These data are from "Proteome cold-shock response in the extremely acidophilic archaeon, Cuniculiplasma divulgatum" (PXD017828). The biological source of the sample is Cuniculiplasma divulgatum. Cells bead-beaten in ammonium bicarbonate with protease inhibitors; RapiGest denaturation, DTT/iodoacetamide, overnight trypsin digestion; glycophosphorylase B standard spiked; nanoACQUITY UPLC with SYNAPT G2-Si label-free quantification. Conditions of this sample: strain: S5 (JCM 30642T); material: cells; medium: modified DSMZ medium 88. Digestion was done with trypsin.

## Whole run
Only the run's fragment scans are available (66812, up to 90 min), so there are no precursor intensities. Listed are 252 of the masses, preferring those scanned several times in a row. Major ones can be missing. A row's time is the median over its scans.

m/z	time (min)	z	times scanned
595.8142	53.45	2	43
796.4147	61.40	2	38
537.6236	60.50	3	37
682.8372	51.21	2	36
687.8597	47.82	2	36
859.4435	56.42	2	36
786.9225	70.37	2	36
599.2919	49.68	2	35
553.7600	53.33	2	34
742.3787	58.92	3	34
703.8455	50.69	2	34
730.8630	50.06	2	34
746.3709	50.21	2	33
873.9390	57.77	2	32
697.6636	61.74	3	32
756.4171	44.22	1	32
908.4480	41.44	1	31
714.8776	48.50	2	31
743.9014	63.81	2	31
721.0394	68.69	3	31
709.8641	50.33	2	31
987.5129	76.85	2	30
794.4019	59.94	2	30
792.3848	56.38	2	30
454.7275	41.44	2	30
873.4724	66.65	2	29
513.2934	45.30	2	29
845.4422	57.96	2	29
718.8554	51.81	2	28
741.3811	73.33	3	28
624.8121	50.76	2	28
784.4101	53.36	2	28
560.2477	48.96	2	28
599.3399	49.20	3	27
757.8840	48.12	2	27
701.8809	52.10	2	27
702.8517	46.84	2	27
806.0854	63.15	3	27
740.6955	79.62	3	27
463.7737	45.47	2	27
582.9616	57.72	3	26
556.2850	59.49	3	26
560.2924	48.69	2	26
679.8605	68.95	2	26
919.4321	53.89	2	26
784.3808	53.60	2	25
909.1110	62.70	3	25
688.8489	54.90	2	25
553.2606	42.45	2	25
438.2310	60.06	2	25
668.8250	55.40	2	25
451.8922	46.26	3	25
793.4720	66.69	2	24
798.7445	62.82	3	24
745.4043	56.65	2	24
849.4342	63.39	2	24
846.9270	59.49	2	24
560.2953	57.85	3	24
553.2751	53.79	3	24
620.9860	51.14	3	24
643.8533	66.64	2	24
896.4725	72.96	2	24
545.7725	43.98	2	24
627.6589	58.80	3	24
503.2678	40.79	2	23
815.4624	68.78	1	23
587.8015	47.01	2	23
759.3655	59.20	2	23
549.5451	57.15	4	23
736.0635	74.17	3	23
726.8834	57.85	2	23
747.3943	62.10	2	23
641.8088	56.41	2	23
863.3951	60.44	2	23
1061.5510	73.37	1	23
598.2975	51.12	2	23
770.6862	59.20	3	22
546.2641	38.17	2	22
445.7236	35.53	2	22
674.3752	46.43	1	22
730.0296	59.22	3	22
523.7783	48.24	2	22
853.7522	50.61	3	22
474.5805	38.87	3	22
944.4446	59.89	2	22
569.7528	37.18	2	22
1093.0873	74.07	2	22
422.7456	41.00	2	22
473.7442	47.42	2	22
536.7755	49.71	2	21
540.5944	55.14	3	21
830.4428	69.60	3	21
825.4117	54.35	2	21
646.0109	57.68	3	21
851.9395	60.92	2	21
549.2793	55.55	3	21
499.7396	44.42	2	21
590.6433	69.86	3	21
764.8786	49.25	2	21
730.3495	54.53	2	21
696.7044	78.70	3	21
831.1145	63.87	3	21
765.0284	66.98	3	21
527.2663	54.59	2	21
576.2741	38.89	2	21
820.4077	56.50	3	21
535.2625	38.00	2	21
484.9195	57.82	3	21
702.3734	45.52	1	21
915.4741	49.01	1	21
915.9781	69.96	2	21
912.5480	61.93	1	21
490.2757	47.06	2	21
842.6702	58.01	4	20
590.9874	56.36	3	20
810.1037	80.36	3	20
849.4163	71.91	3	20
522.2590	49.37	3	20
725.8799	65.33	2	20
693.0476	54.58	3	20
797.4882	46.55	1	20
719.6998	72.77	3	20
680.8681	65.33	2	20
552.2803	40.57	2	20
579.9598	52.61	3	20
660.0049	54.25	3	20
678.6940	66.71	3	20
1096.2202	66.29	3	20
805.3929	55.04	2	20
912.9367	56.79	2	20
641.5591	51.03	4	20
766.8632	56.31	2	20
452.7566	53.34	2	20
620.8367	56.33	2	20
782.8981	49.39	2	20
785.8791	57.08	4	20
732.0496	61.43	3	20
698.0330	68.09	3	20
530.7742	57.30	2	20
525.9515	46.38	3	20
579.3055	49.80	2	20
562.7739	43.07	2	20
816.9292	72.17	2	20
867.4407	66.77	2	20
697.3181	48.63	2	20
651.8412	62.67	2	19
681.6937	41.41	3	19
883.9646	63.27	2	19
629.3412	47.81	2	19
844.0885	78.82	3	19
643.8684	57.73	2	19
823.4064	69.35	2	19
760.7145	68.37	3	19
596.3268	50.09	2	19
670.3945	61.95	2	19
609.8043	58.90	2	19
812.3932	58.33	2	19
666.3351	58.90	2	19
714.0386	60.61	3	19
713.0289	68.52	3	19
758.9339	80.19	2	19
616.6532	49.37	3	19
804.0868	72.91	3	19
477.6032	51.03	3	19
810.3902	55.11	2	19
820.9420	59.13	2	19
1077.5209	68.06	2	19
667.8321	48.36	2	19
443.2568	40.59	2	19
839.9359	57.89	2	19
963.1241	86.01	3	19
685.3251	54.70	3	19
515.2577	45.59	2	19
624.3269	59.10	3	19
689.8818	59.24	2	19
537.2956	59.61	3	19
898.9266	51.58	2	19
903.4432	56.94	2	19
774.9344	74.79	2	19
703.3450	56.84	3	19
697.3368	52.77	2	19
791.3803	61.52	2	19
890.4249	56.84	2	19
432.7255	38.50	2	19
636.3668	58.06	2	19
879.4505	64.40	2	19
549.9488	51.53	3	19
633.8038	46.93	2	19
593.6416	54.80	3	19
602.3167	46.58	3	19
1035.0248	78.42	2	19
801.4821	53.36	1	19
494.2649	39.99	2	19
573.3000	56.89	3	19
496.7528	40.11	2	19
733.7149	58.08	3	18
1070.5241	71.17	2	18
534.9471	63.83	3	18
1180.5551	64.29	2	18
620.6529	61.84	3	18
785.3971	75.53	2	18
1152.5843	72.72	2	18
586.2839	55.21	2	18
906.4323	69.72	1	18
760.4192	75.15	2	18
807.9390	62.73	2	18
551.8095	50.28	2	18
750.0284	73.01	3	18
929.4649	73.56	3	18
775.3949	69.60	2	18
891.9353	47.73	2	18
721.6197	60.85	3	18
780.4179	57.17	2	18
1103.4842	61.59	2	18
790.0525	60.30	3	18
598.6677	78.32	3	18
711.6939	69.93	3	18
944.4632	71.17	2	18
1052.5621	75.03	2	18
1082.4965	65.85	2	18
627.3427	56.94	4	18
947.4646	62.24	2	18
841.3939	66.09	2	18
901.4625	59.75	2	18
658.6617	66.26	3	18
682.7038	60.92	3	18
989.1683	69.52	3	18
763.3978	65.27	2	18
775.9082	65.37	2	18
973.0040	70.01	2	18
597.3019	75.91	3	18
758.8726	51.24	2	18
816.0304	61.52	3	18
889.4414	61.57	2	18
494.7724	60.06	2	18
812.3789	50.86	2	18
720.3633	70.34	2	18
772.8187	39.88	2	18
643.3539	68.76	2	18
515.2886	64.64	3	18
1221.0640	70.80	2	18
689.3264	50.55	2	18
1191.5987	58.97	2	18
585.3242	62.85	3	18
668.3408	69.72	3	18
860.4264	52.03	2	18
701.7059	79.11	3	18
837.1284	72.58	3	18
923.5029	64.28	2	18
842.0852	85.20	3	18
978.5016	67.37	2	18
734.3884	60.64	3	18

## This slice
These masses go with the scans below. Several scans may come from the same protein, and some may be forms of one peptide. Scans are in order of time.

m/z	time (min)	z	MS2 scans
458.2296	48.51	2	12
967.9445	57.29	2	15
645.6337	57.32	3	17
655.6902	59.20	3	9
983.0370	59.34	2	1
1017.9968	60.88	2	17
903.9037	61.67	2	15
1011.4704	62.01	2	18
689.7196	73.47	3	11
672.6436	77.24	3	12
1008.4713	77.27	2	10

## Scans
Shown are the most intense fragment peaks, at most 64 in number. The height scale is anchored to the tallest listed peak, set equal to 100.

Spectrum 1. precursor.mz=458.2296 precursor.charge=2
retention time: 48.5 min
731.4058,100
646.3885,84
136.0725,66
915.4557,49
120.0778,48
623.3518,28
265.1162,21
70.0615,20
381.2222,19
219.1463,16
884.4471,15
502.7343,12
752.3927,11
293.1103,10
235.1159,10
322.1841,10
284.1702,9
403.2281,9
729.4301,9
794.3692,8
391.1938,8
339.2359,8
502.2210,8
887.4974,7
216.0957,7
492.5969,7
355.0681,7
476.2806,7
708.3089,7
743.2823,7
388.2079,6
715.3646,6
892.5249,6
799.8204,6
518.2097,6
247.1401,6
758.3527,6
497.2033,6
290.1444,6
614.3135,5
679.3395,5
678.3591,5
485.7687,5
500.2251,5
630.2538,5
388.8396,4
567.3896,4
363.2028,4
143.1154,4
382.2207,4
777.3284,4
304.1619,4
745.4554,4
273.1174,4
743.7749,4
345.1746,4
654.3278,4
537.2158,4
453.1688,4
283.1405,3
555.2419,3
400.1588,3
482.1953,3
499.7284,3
Interpreted peaks: 120.0778 is immonium F, 265.1162 is b2, 752.3927 is y6
Proposed sequence: YTVEFEK
Conf.: 0.70
Alternatives: none

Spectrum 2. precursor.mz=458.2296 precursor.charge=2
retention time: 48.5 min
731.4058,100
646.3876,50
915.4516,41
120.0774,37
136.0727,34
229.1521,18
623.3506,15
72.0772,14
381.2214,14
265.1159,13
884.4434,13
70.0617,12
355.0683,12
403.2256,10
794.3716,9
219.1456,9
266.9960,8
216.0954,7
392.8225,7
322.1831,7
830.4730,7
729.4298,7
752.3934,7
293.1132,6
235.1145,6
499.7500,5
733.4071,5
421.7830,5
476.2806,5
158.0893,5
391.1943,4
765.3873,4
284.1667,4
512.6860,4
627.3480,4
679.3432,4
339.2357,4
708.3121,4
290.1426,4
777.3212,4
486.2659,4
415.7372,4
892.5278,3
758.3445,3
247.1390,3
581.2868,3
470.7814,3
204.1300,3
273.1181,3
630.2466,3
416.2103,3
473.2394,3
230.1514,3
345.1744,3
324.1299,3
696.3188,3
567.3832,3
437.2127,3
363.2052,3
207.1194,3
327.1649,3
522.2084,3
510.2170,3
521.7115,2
Interpreted peaks: 265.1159 is b2, 752.3934 is y6, 915.4516 is parent
Proposed sequence: YTVEFEK
Conf.: 0.70
Alternatives: none

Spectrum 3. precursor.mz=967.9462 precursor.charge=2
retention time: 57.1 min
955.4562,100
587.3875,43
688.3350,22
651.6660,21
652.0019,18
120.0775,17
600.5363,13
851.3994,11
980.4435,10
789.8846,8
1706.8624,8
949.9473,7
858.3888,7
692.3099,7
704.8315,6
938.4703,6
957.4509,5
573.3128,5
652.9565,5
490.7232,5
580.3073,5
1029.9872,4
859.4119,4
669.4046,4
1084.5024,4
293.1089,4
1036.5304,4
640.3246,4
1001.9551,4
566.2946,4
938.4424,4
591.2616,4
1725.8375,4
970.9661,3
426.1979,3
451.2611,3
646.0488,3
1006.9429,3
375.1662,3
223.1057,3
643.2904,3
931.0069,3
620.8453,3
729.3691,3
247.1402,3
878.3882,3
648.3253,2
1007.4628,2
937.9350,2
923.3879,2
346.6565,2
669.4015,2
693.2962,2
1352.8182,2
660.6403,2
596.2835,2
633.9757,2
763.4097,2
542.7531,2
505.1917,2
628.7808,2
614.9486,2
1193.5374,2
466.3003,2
Interpreted peaks: 426.1979 is b7++, 451.2611 is y3, 490.7232 is b8++, 505.1917 is int YEPD, 542.7531 is y8++, 580.3073 is y4, 688.3350 is b6, 851.3994 is b7, 858.3888 is y6, 938.4424 is y7-NH3, 955.4562 is y7, 980.4435 is b8, 1084.5024 is y8
Proposed sequence: KEDAMLYEPDYELYR
Conf.: 0.90
Alternatives: none

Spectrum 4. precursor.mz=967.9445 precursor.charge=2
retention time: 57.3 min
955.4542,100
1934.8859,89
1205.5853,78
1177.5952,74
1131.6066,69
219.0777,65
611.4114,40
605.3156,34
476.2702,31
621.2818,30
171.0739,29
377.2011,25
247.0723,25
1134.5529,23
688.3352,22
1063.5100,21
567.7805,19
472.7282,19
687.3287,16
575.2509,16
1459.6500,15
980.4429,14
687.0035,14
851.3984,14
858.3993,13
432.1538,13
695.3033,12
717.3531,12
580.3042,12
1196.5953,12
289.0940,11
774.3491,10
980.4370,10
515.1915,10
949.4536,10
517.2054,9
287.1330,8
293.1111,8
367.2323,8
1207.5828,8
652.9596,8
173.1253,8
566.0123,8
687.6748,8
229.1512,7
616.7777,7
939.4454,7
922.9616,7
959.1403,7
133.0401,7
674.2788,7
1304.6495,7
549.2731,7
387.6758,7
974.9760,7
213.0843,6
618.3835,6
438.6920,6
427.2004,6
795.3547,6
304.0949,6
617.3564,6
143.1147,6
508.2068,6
The same precursor as scan 3 and at about the same time. The peaks in common include that scan's b6, b7, b8, y4, y6 and y7.
Interpreted peaks: 575.2509 is b5, 580.3042 is y4, 688.3352 is b6, 851.3984 is b7, 858.3993 is y6, 955.4542 is y7, 980.4370 is b8, 1934.8859 is parent
Proposed sequence: KEDAMLYEPDYELYR
Conf.: 0.90
Alternatives: none

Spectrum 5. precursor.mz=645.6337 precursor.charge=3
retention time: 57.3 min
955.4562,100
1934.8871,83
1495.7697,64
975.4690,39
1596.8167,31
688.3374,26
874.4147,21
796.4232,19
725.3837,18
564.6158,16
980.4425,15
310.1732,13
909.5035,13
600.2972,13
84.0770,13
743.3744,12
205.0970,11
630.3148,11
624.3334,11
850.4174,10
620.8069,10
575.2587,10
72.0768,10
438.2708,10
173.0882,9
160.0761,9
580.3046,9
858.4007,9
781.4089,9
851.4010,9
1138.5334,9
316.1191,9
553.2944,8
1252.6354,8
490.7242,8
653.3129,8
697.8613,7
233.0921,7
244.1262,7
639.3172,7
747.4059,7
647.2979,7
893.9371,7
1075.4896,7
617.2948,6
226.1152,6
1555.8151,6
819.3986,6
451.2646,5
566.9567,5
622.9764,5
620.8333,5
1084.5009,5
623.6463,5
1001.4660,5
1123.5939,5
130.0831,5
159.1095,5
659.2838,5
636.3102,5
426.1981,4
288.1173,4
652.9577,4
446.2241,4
Same neutral mass as scan 3, at another charge and at about the same time. The peaks in common include that scan's b7++, b8, b8++, y3, y4, y6, y7 and y8.
Interpreted peaks: 426.1981 is b7++, 451.2646 is y3, 490.7242 is b8++, 575.2587 is b5, 580.3046 is y4, 688.3374 is b6, 743.3744 is y5, 851.4010 is b7, 858.4007 is y6, 955.4562 is y7, 980.4425 is b8, 1084.5009 is y8, 1934.8871 is parent
Proposed sequence: KEDAMLYEPDYELYR
Conf.: 0.99
Alternatives: none

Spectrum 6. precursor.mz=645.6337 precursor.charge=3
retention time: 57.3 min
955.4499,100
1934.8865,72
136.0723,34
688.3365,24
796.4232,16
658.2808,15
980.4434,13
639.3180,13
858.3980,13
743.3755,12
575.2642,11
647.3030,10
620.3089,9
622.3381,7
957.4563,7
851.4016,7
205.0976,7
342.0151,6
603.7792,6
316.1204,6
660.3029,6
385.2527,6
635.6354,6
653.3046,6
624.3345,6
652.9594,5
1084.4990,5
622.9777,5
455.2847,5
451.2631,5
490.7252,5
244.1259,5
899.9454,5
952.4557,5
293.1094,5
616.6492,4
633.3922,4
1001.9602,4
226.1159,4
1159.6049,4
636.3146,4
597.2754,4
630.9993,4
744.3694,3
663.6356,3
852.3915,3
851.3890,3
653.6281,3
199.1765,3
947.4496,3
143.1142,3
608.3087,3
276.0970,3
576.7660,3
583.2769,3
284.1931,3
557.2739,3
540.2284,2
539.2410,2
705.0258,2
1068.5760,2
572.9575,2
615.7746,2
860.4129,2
The same precursor as scan 5 and at about the same time. The peaks in common include scan 5's b7, b8, b8++, y3, y5, y6, y7 and y8.
Interpreted peaks: 451.2631 is y3, 490.7252 is b8++, 615.7746 is y9-NH3++, 688.3365 is b6, 743.3755 is y5, 851.4016 is b7, 858.3980 is y6, 955.4499 is y7, 980.4434 is b8, 1084.4990 is y8, 1934.8865 is parent
Proposed sequence: KEDAMLYEPDYELYR
Conf.: 0.90
Alternatives: none

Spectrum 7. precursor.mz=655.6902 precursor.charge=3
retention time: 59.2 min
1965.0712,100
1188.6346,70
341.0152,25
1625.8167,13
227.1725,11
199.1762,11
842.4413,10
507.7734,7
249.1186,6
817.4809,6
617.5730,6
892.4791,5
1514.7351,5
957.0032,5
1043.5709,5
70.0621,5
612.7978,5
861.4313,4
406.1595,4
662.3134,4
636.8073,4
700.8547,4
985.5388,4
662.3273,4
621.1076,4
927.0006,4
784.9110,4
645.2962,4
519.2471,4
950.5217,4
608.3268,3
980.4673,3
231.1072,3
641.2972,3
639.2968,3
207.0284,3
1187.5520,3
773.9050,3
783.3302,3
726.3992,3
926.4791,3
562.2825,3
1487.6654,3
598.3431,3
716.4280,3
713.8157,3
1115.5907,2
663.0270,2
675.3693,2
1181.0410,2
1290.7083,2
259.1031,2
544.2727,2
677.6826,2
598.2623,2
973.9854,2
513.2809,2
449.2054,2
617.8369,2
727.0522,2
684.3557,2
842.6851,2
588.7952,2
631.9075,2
Interpreted peaks: 70.0621 is immonium P, 227.1725 is b2, 675.3693 is b6, 784.9110 is y14++, 861.4313 is y8-NH3, 926.4791 is y17++, 1290.7083 is y12, 1625.8167 is y15, 1965.0712 is parent
Proposed sequence: ILIGYDINGKPVYSGDLK
Conf.: 0.90
Alternatives: none

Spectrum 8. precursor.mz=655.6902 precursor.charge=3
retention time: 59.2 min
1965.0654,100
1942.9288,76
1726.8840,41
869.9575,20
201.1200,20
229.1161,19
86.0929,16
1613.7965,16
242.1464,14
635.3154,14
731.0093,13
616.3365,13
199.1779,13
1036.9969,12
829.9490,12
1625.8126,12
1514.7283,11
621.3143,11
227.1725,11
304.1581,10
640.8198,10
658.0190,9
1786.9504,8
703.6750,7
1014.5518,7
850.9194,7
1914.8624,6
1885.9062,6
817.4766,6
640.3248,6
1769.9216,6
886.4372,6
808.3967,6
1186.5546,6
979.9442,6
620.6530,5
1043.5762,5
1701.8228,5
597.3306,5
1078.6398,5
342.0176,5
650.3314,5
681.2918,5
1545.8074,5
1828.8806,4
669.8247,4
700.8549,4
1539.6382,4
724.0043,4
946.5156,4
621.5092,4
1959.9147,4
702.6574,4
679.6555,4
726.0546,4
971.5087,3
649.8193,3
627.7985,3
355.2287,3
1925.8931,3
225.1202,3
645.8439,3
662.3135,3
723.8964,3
Interpreted peaks: 86.0929 is immonium L/I, 199.1779 is a2, 227.1725 is b2, 645.8439 is y12++, 723.8964 is b13++, 869.9575 is y16++, 1625.8126 is y15
Proposed sequence: ILIGYDINGKPVYSGDLK
Conf.: 0.60
Alternatives: none

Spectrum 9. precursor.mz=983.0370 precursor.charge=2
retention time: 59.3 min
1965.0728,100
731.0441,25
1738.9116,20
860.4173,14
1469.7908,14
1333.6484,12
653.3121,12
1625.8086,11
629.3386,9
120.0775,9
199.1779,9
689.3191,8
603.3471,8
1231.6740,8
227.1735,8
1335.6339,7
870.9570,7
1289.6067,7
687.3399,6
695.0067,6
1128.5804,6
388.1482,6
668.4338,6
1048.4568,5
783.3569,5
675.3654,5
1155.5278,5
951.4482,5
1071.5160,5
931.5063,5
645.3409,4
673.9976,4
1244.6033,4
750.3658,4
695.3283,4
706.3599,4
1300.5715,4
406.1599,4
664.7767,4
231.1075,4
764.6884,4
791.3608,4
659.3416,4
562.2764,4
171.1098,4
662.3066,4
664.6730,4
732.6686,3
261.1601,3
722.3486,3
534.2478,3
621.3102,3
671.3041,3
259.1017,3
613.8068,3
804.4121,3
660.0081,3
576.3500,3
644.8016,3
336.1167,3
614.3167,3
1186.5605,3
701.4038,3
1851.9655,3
Same neutral mass as scan 7, at another charge and at about the same time. Recurring here: scan 7's b2, b6 and y15.
Interpreted peaks: 199.1779 is a2, 227.1735 is b2, 675.3654 is b6, 804.4121 is y15-H2O++, 1625.8086 is y15, 1851.9655 is y17
Proposed sequence: ILIGYDINGKPVYSGDLK
Conf.: 0.60
Alternatives: none

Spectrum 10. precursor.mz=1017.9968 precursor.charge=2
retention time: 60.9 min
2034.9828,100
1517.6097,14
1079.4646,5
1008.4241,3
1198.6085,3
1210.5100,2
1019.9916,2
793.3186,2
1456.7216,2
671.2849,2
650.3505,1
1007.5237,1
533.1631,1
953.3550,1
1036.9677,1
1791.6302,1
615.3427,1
Interpreted peaks: 1198.6085 is y10, 1456.7216 is y13, 2034.9828 is parent
Proposed sequence: SQYSLSGNPLENDDNILR
Conf.: 0.60
Alternatives: none

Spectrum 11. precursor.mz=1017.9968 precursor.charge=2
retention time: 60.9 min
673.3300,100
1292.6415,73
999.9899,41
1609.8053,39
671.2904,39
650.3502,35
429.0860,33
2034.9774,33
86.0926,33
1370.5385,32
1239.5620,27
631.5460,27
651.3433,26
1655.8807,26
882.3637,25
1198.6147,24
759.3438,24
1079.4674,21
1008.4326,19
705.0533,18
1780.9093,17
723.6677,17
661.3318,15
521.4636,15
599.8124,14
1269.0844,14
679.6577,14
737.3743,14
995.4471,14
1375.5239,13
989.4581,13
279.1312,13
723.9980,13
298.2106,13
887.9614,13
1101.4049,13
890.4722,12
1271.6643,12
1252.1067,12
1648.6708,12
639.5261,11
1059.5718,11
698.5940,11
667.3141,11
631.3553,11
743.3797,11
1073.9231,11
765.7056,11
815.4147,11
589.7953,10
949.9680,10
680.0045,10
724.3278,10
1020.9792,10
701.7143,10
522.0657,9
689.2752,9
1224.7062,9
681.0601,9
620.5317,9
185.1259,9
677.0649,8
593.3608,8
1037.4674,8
Interpreted peaks: 599.8124 is y10++, 1198.6147 is y10, 2034.9774 is parent
Proposed sequence: SQYSLSGNPLENDDNILR
Conf.: 0.60
Alternatives: none

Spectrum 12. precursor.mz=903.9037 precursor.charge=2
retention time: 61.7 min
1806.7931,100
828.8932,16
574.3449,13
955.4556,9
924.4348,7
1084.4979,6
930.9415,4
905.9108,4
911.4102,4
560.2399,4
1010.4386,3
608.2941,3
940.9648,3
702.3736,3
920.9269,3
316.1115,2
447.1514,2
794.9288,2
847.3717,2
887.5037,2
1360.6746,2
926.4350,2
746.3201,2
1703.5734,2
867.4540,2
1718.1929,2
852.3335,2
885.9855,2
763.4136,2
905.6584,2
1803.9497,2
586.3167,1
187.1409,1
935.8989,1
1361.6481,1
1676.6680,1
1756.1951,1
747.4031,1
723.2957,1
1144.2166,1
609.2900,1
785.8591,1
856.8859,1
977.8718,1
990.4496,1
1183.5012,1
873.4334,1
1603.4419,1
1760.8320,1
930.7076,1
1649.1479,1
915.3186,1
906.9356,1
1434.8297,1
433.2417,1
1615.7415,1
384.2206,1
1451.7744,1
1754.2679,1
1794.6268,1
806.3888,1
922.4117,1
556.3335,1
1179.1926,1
Compared with scan 3, the neutral mass is about 128.09 Da lighter. Shared peaks include that scan's y7 and y8. Shifted by that mass: that scan's b6 to 560.2399 (b5 here).
Interpreted peaks: 316.1115 is b3, 447.1514 is b4, 560.2399 is b5, 723.2957 is b6, 852.3335 is b7, 955.4556 is y7, 1084.4979 is y8
Proposed sequence: EDAMLYEPDYELYR
Conf.: 0.90
Alternatives: none

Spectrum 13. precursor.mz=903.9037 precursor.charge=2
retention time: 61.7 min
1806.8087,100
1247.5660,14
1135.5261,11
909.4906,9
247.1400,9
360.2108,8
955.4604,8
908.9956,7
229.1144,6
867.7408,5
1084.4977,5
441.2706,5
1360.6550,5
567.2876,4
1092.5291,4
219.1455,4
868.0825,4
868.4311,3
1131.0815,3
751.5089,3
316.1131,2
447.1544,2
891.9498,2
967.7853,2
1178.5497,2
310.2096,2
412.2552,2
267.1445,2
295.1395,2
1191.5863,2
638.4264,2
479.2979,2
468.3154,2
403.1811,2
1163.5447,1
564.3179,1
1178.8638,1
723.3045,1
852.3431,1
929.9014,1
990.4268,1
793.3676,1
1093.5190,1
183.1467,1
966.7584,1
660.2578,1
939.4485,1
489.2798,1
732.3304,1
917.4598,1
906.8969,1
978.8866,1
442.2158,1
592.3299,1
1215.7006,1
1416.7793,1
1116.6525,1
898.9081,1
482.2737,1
The same precursor as scan 12 and at about the same time. Shared peaks include that scan's b3, b4, b6, b7, y7 and y8.
Interpreted peaks: 316.1131 is b3, 447.1544 is b4, 723.3045 is b6, 852.3431 is b7, 955.4604 is y7, 1084.4977 is y8, 1247.5660 is y9, 1360.6550 is y10
Proposed sequence: EDAMLYEPDYELYR
Conf.: 0.90
Alternatives: none

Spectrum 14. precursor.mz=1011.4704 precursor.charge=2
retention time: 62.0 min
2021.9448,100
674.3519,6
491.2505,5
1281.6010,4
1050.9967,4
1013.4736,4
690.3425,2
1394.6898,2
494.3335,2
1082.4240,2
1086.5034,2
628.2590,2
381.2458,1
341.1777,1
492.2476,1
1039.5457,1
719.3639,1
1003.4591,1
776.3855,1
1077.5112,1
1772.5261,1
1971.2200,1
Interpreted peaks: 628.2590 is b5, 719.3639 is y7, 776.3855 is y8, 1281.6010 is y13, 1394.6898 is y14, 2021.9448 is parent
Proposed sequence: YSDYVITEAGFGSDLGAEK
Conf.: 0.60
Alternatives: none

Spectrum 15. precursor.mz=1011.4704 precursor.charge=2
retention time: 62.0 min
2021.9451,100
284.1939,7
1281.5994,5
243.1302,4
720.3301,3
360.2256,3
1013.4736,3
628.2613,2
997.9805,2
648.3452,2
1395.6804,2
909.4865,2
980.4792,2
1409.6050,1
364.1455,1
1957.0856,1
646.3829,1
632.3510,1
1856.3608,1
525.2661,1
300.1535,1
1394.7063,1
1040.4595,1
Interpreted peaks: 628.2613 is b5, 980.4792 is y10, 1281.5994 is y13, 1394.7063 is y14, 2021.9451 is parent
Proposed sequence: YSDYVITEAGFGSDLGAEK
Conf.: 0.60
Alternatives: none

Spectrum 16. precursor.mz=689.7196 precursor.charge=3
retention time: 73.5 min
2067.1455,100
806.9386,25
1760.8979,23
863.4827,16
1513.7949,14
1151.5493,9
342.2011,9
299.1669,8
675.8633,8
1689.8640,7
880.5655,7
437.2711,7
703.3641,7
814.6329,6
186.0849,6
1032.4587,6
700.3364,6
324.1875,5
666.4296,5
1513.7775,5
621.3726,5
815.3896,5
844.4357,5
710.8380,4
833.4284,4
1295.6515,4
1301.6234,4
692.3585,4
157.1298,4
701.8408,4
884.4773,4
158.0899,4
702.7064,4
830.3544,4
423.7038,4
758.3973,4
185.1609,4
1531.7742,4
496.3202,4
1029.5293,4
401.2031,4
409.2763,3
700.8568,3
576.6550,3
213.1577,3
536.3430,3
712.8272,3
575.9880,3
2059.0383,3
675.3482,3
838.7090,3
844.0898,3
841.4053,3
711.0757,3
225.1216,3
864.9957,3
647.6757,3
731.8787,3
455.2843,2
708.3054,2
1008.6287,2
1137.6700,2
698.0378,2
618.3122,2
Interpreted peaks: 225.1216 is b2-H2O, 324.1875 is b3-H2O, 342.2011 is b3, 437.2711 is b4-H2O, 455.2843 is b4, 496.3202 is y4, 536.3430 is b5-H2O, 575.9880 is y15+++, 666.4296 is y6, 806.9386 is y14++, 863.4827 is y15++, 880.5655 is y8, 1008.6287 is y9, 1137.6700 is y10, 1513.7949 is y13, 2067.1455 is parent
Proposed sequence: ELVIVDFNEQLTGLHVIK
Conf.: 0.90
Alternatives: none

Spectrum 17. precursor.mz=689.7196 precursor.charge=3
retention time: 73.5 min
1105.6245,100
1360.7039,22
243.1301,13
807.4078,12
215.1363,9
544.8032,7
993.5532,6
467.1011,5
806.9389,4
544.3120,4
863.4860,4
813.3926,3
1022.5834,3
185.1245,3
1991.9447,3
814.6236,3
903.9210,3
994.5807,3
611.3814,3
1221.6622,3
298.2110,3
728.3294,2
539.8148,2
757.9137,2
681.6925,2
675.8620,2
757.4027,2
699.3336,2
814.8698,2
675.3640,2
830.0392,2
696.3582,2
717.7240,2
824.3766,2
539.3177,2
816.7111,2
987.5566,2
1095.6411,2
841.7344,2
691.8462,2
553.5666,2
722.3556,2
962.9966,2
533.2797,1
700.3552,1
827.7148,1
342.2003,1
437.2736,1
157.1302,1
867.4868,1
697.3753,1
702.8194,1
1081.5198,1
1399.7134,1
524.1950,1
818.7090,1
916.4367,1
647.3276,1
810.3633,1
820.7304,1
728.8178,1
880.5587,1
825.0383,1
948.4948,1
The same precursor as scan 16 and at about the same time. The peaks in common include scan 16's b3, y8, y14++ and y15++.
Interpreted peaks: 215.1363 is a2, 243.1301 is b2, 342.2003 is b3, 437.2736 is b4-H2O, 757.4027 is y13++, 806.9389 is y14++, 863.4860 is y15++, 880.5587 is y8
Proposed sequence: ELVIVDFNEQLTGLHVIK
Conf.: 0.90
Alternatives: none

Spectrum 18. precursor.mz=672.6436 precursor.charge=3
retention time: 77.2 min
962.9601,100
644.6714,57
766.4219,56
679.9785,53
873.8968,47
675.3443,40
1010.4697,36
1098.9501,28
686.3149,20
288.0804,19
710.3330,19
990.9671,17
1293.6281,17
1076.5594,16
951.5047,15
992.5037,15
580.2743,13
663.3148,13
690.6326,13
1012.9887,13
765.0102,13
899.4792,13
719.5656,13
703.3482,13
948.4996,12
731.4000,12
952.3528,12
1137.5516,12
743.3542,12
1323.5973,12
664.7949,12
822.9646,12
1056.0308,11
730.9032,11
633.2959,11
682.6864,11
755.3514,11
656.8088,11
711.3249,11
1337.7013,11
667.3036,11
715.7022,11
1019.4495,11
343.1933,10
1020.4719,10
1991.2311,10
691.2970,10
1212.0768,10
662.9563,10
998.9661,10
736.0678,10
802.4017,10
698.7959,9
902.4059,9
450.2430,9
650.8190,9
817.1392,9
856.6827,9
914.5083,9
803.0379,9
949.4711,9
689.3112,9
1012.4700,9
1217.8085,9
Interpreted peaks: 951.5047 is y8, 952.3528 is b8
Proposed sequence: FSNDTEEEIQFLDGMLK
Conf.: 0.60
Alternatives: none

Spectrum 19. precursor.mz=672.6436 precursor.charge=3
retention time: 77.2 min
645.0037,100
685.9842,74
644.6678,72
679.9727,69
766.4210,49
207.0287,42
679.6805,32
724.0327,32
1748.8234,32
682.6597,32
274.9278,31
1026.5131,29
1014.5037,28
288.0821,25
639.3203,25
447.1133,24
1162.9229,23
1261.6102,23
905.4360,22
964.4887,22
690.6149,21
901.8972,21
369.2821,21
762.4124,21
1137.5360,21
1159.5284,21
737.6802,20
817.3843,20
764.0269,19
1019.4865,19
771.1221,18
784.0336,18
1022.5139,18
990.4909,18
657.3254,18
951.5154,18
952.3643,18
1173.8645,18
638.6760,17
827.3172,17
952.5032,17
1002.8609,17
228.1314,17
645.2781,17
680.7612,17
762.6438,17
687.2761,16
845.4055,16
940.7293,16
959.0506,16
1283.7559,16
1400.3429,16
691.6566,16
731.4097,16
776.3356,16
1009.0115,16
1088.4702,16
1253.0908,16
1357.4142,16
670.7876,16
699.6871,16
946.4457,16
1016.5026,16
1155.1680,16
Interpreted peaks: 951.5154 is y8, 952.3643 is b8
Proposed sequence: FSNDTEEEIQFLDGMLK
Conf.: 0.60
Alternatives: none

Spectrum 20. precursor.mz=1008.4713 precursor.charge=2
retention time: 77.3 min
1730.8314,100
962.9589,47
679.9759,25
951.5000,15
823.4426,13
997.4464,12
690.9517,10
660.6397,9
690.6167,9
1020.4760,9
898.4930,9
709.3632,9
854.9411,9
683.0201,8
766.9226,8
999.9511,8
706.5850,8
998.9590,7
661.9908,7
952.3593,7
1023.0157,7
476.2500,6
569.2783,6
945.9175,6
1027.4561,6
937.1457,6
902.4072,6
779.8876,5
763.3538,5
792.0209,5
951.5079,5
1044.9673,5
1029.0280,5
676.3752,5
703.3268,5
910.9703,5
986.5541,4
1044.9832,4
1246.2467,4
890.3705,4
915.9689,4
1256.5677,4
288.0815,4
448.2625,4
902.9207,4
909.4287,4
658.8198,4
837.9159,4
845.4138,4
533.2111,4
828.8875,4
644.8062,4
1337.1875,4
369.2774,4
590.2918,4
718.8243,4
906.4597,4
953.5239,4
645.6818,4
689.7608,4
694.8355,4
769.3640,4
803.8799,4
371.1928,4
Interpreted peaks: 448.2625 is y4, 476.2500 is y8++, 676.3752 is y6, 823.4426 is y7, 951.5000 is y8, 952.3593 is b8, 999.9511 is parent-NH3++
Proposed sequence: FSNDTEEEIQFLDGMLK
Conf.: 0.90
Alternatives: none

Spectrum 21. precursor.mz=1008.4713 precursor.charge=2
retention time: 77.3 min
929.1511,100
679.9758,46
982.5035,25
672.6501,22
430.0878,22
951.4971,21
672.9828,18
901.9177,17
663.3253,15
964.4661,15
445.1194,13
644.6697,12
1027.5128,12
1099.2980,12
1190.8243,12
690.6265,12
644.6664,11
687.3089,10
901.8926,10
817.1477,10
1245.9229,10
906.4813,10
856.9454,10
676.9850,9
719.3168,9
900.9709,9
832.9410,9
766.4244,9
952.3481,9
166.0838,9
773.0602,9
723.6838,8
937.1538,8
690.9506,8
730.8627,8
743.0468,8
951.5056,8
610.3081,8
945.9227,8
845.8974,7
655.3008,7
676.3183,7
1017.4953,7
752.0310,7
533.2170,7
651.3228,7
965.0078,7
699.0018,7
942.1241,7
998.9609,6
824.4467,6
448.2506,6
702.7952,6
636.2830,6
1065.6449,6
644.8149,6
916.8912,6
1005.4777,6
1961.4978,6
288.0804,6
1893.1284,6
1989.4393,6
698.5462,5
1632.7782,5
Same precursor as scan 20 and at about the same time. Shared peaks include that scan's b8, y4 and y8.
Interpreted peaks: 448.2506 is y4, 951.4971 is y8, 952.3481 is b8
Proposed sequence: FSNDTEEEIQFLDGMLK
Conf.: 0.60
Alternatives: none

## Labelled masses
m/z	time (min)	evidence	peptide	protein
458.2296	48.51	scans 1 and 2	YTVEFEK (uncertain)	rps24e, if the peptide is right
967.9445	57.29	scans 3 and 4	KEDAMLYEPDYELYR	rps24e
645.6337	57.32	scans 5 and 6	KEDAMLYEPDYELYR	rps24e
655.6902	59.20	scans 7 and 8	ILIGYDINGKPVYSGDLK	fhs
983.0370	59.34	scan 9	ILIGYDINGKPVYSGDLK (uncertain)	fhs, if the peptide is right
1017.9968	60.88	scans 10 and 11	SQYSLSGNPLENDDNILR (uncertain)	fhs, if the peptide is right
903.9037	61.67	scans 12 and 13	EDAMLYEPDYELYR	rps24e
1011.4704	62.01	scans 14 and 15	YSDYVITEAGFGSDLGAEK (uncertain)	fhs, if the peptide is right
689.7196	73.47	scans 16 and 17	ELVIVDFNEQLTGLHVIK	rps24e
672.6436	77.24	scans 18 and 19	FSNDTEEEIQFLDGMLK (uncertain)	fhs, if the peptide is right
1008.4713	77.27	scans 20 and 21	FSNDTEEEIQFLDGMLK	fhs

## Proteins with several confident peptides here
- Scans 3, 4, 5, 6, 12, 13, 16 and 17: 3 peptides of Small ribosomal subunit protein eS24 (rps24e, A0A1N5V8J5). These scans cover residues 49-66 and 75-89 of its 99 residues. Scans 1 and 2 may belong here too.
- Scans 7 and 20: 2 peptides of Formate--tetrahydrofolate ligase (fhs, A0A1R4A7E4). These scans cover residues 211-228 and 363-379 of its 535 residues. Scans 8, 9, 10, 11, 14, 15, 18, 19 and 21 may belong here too.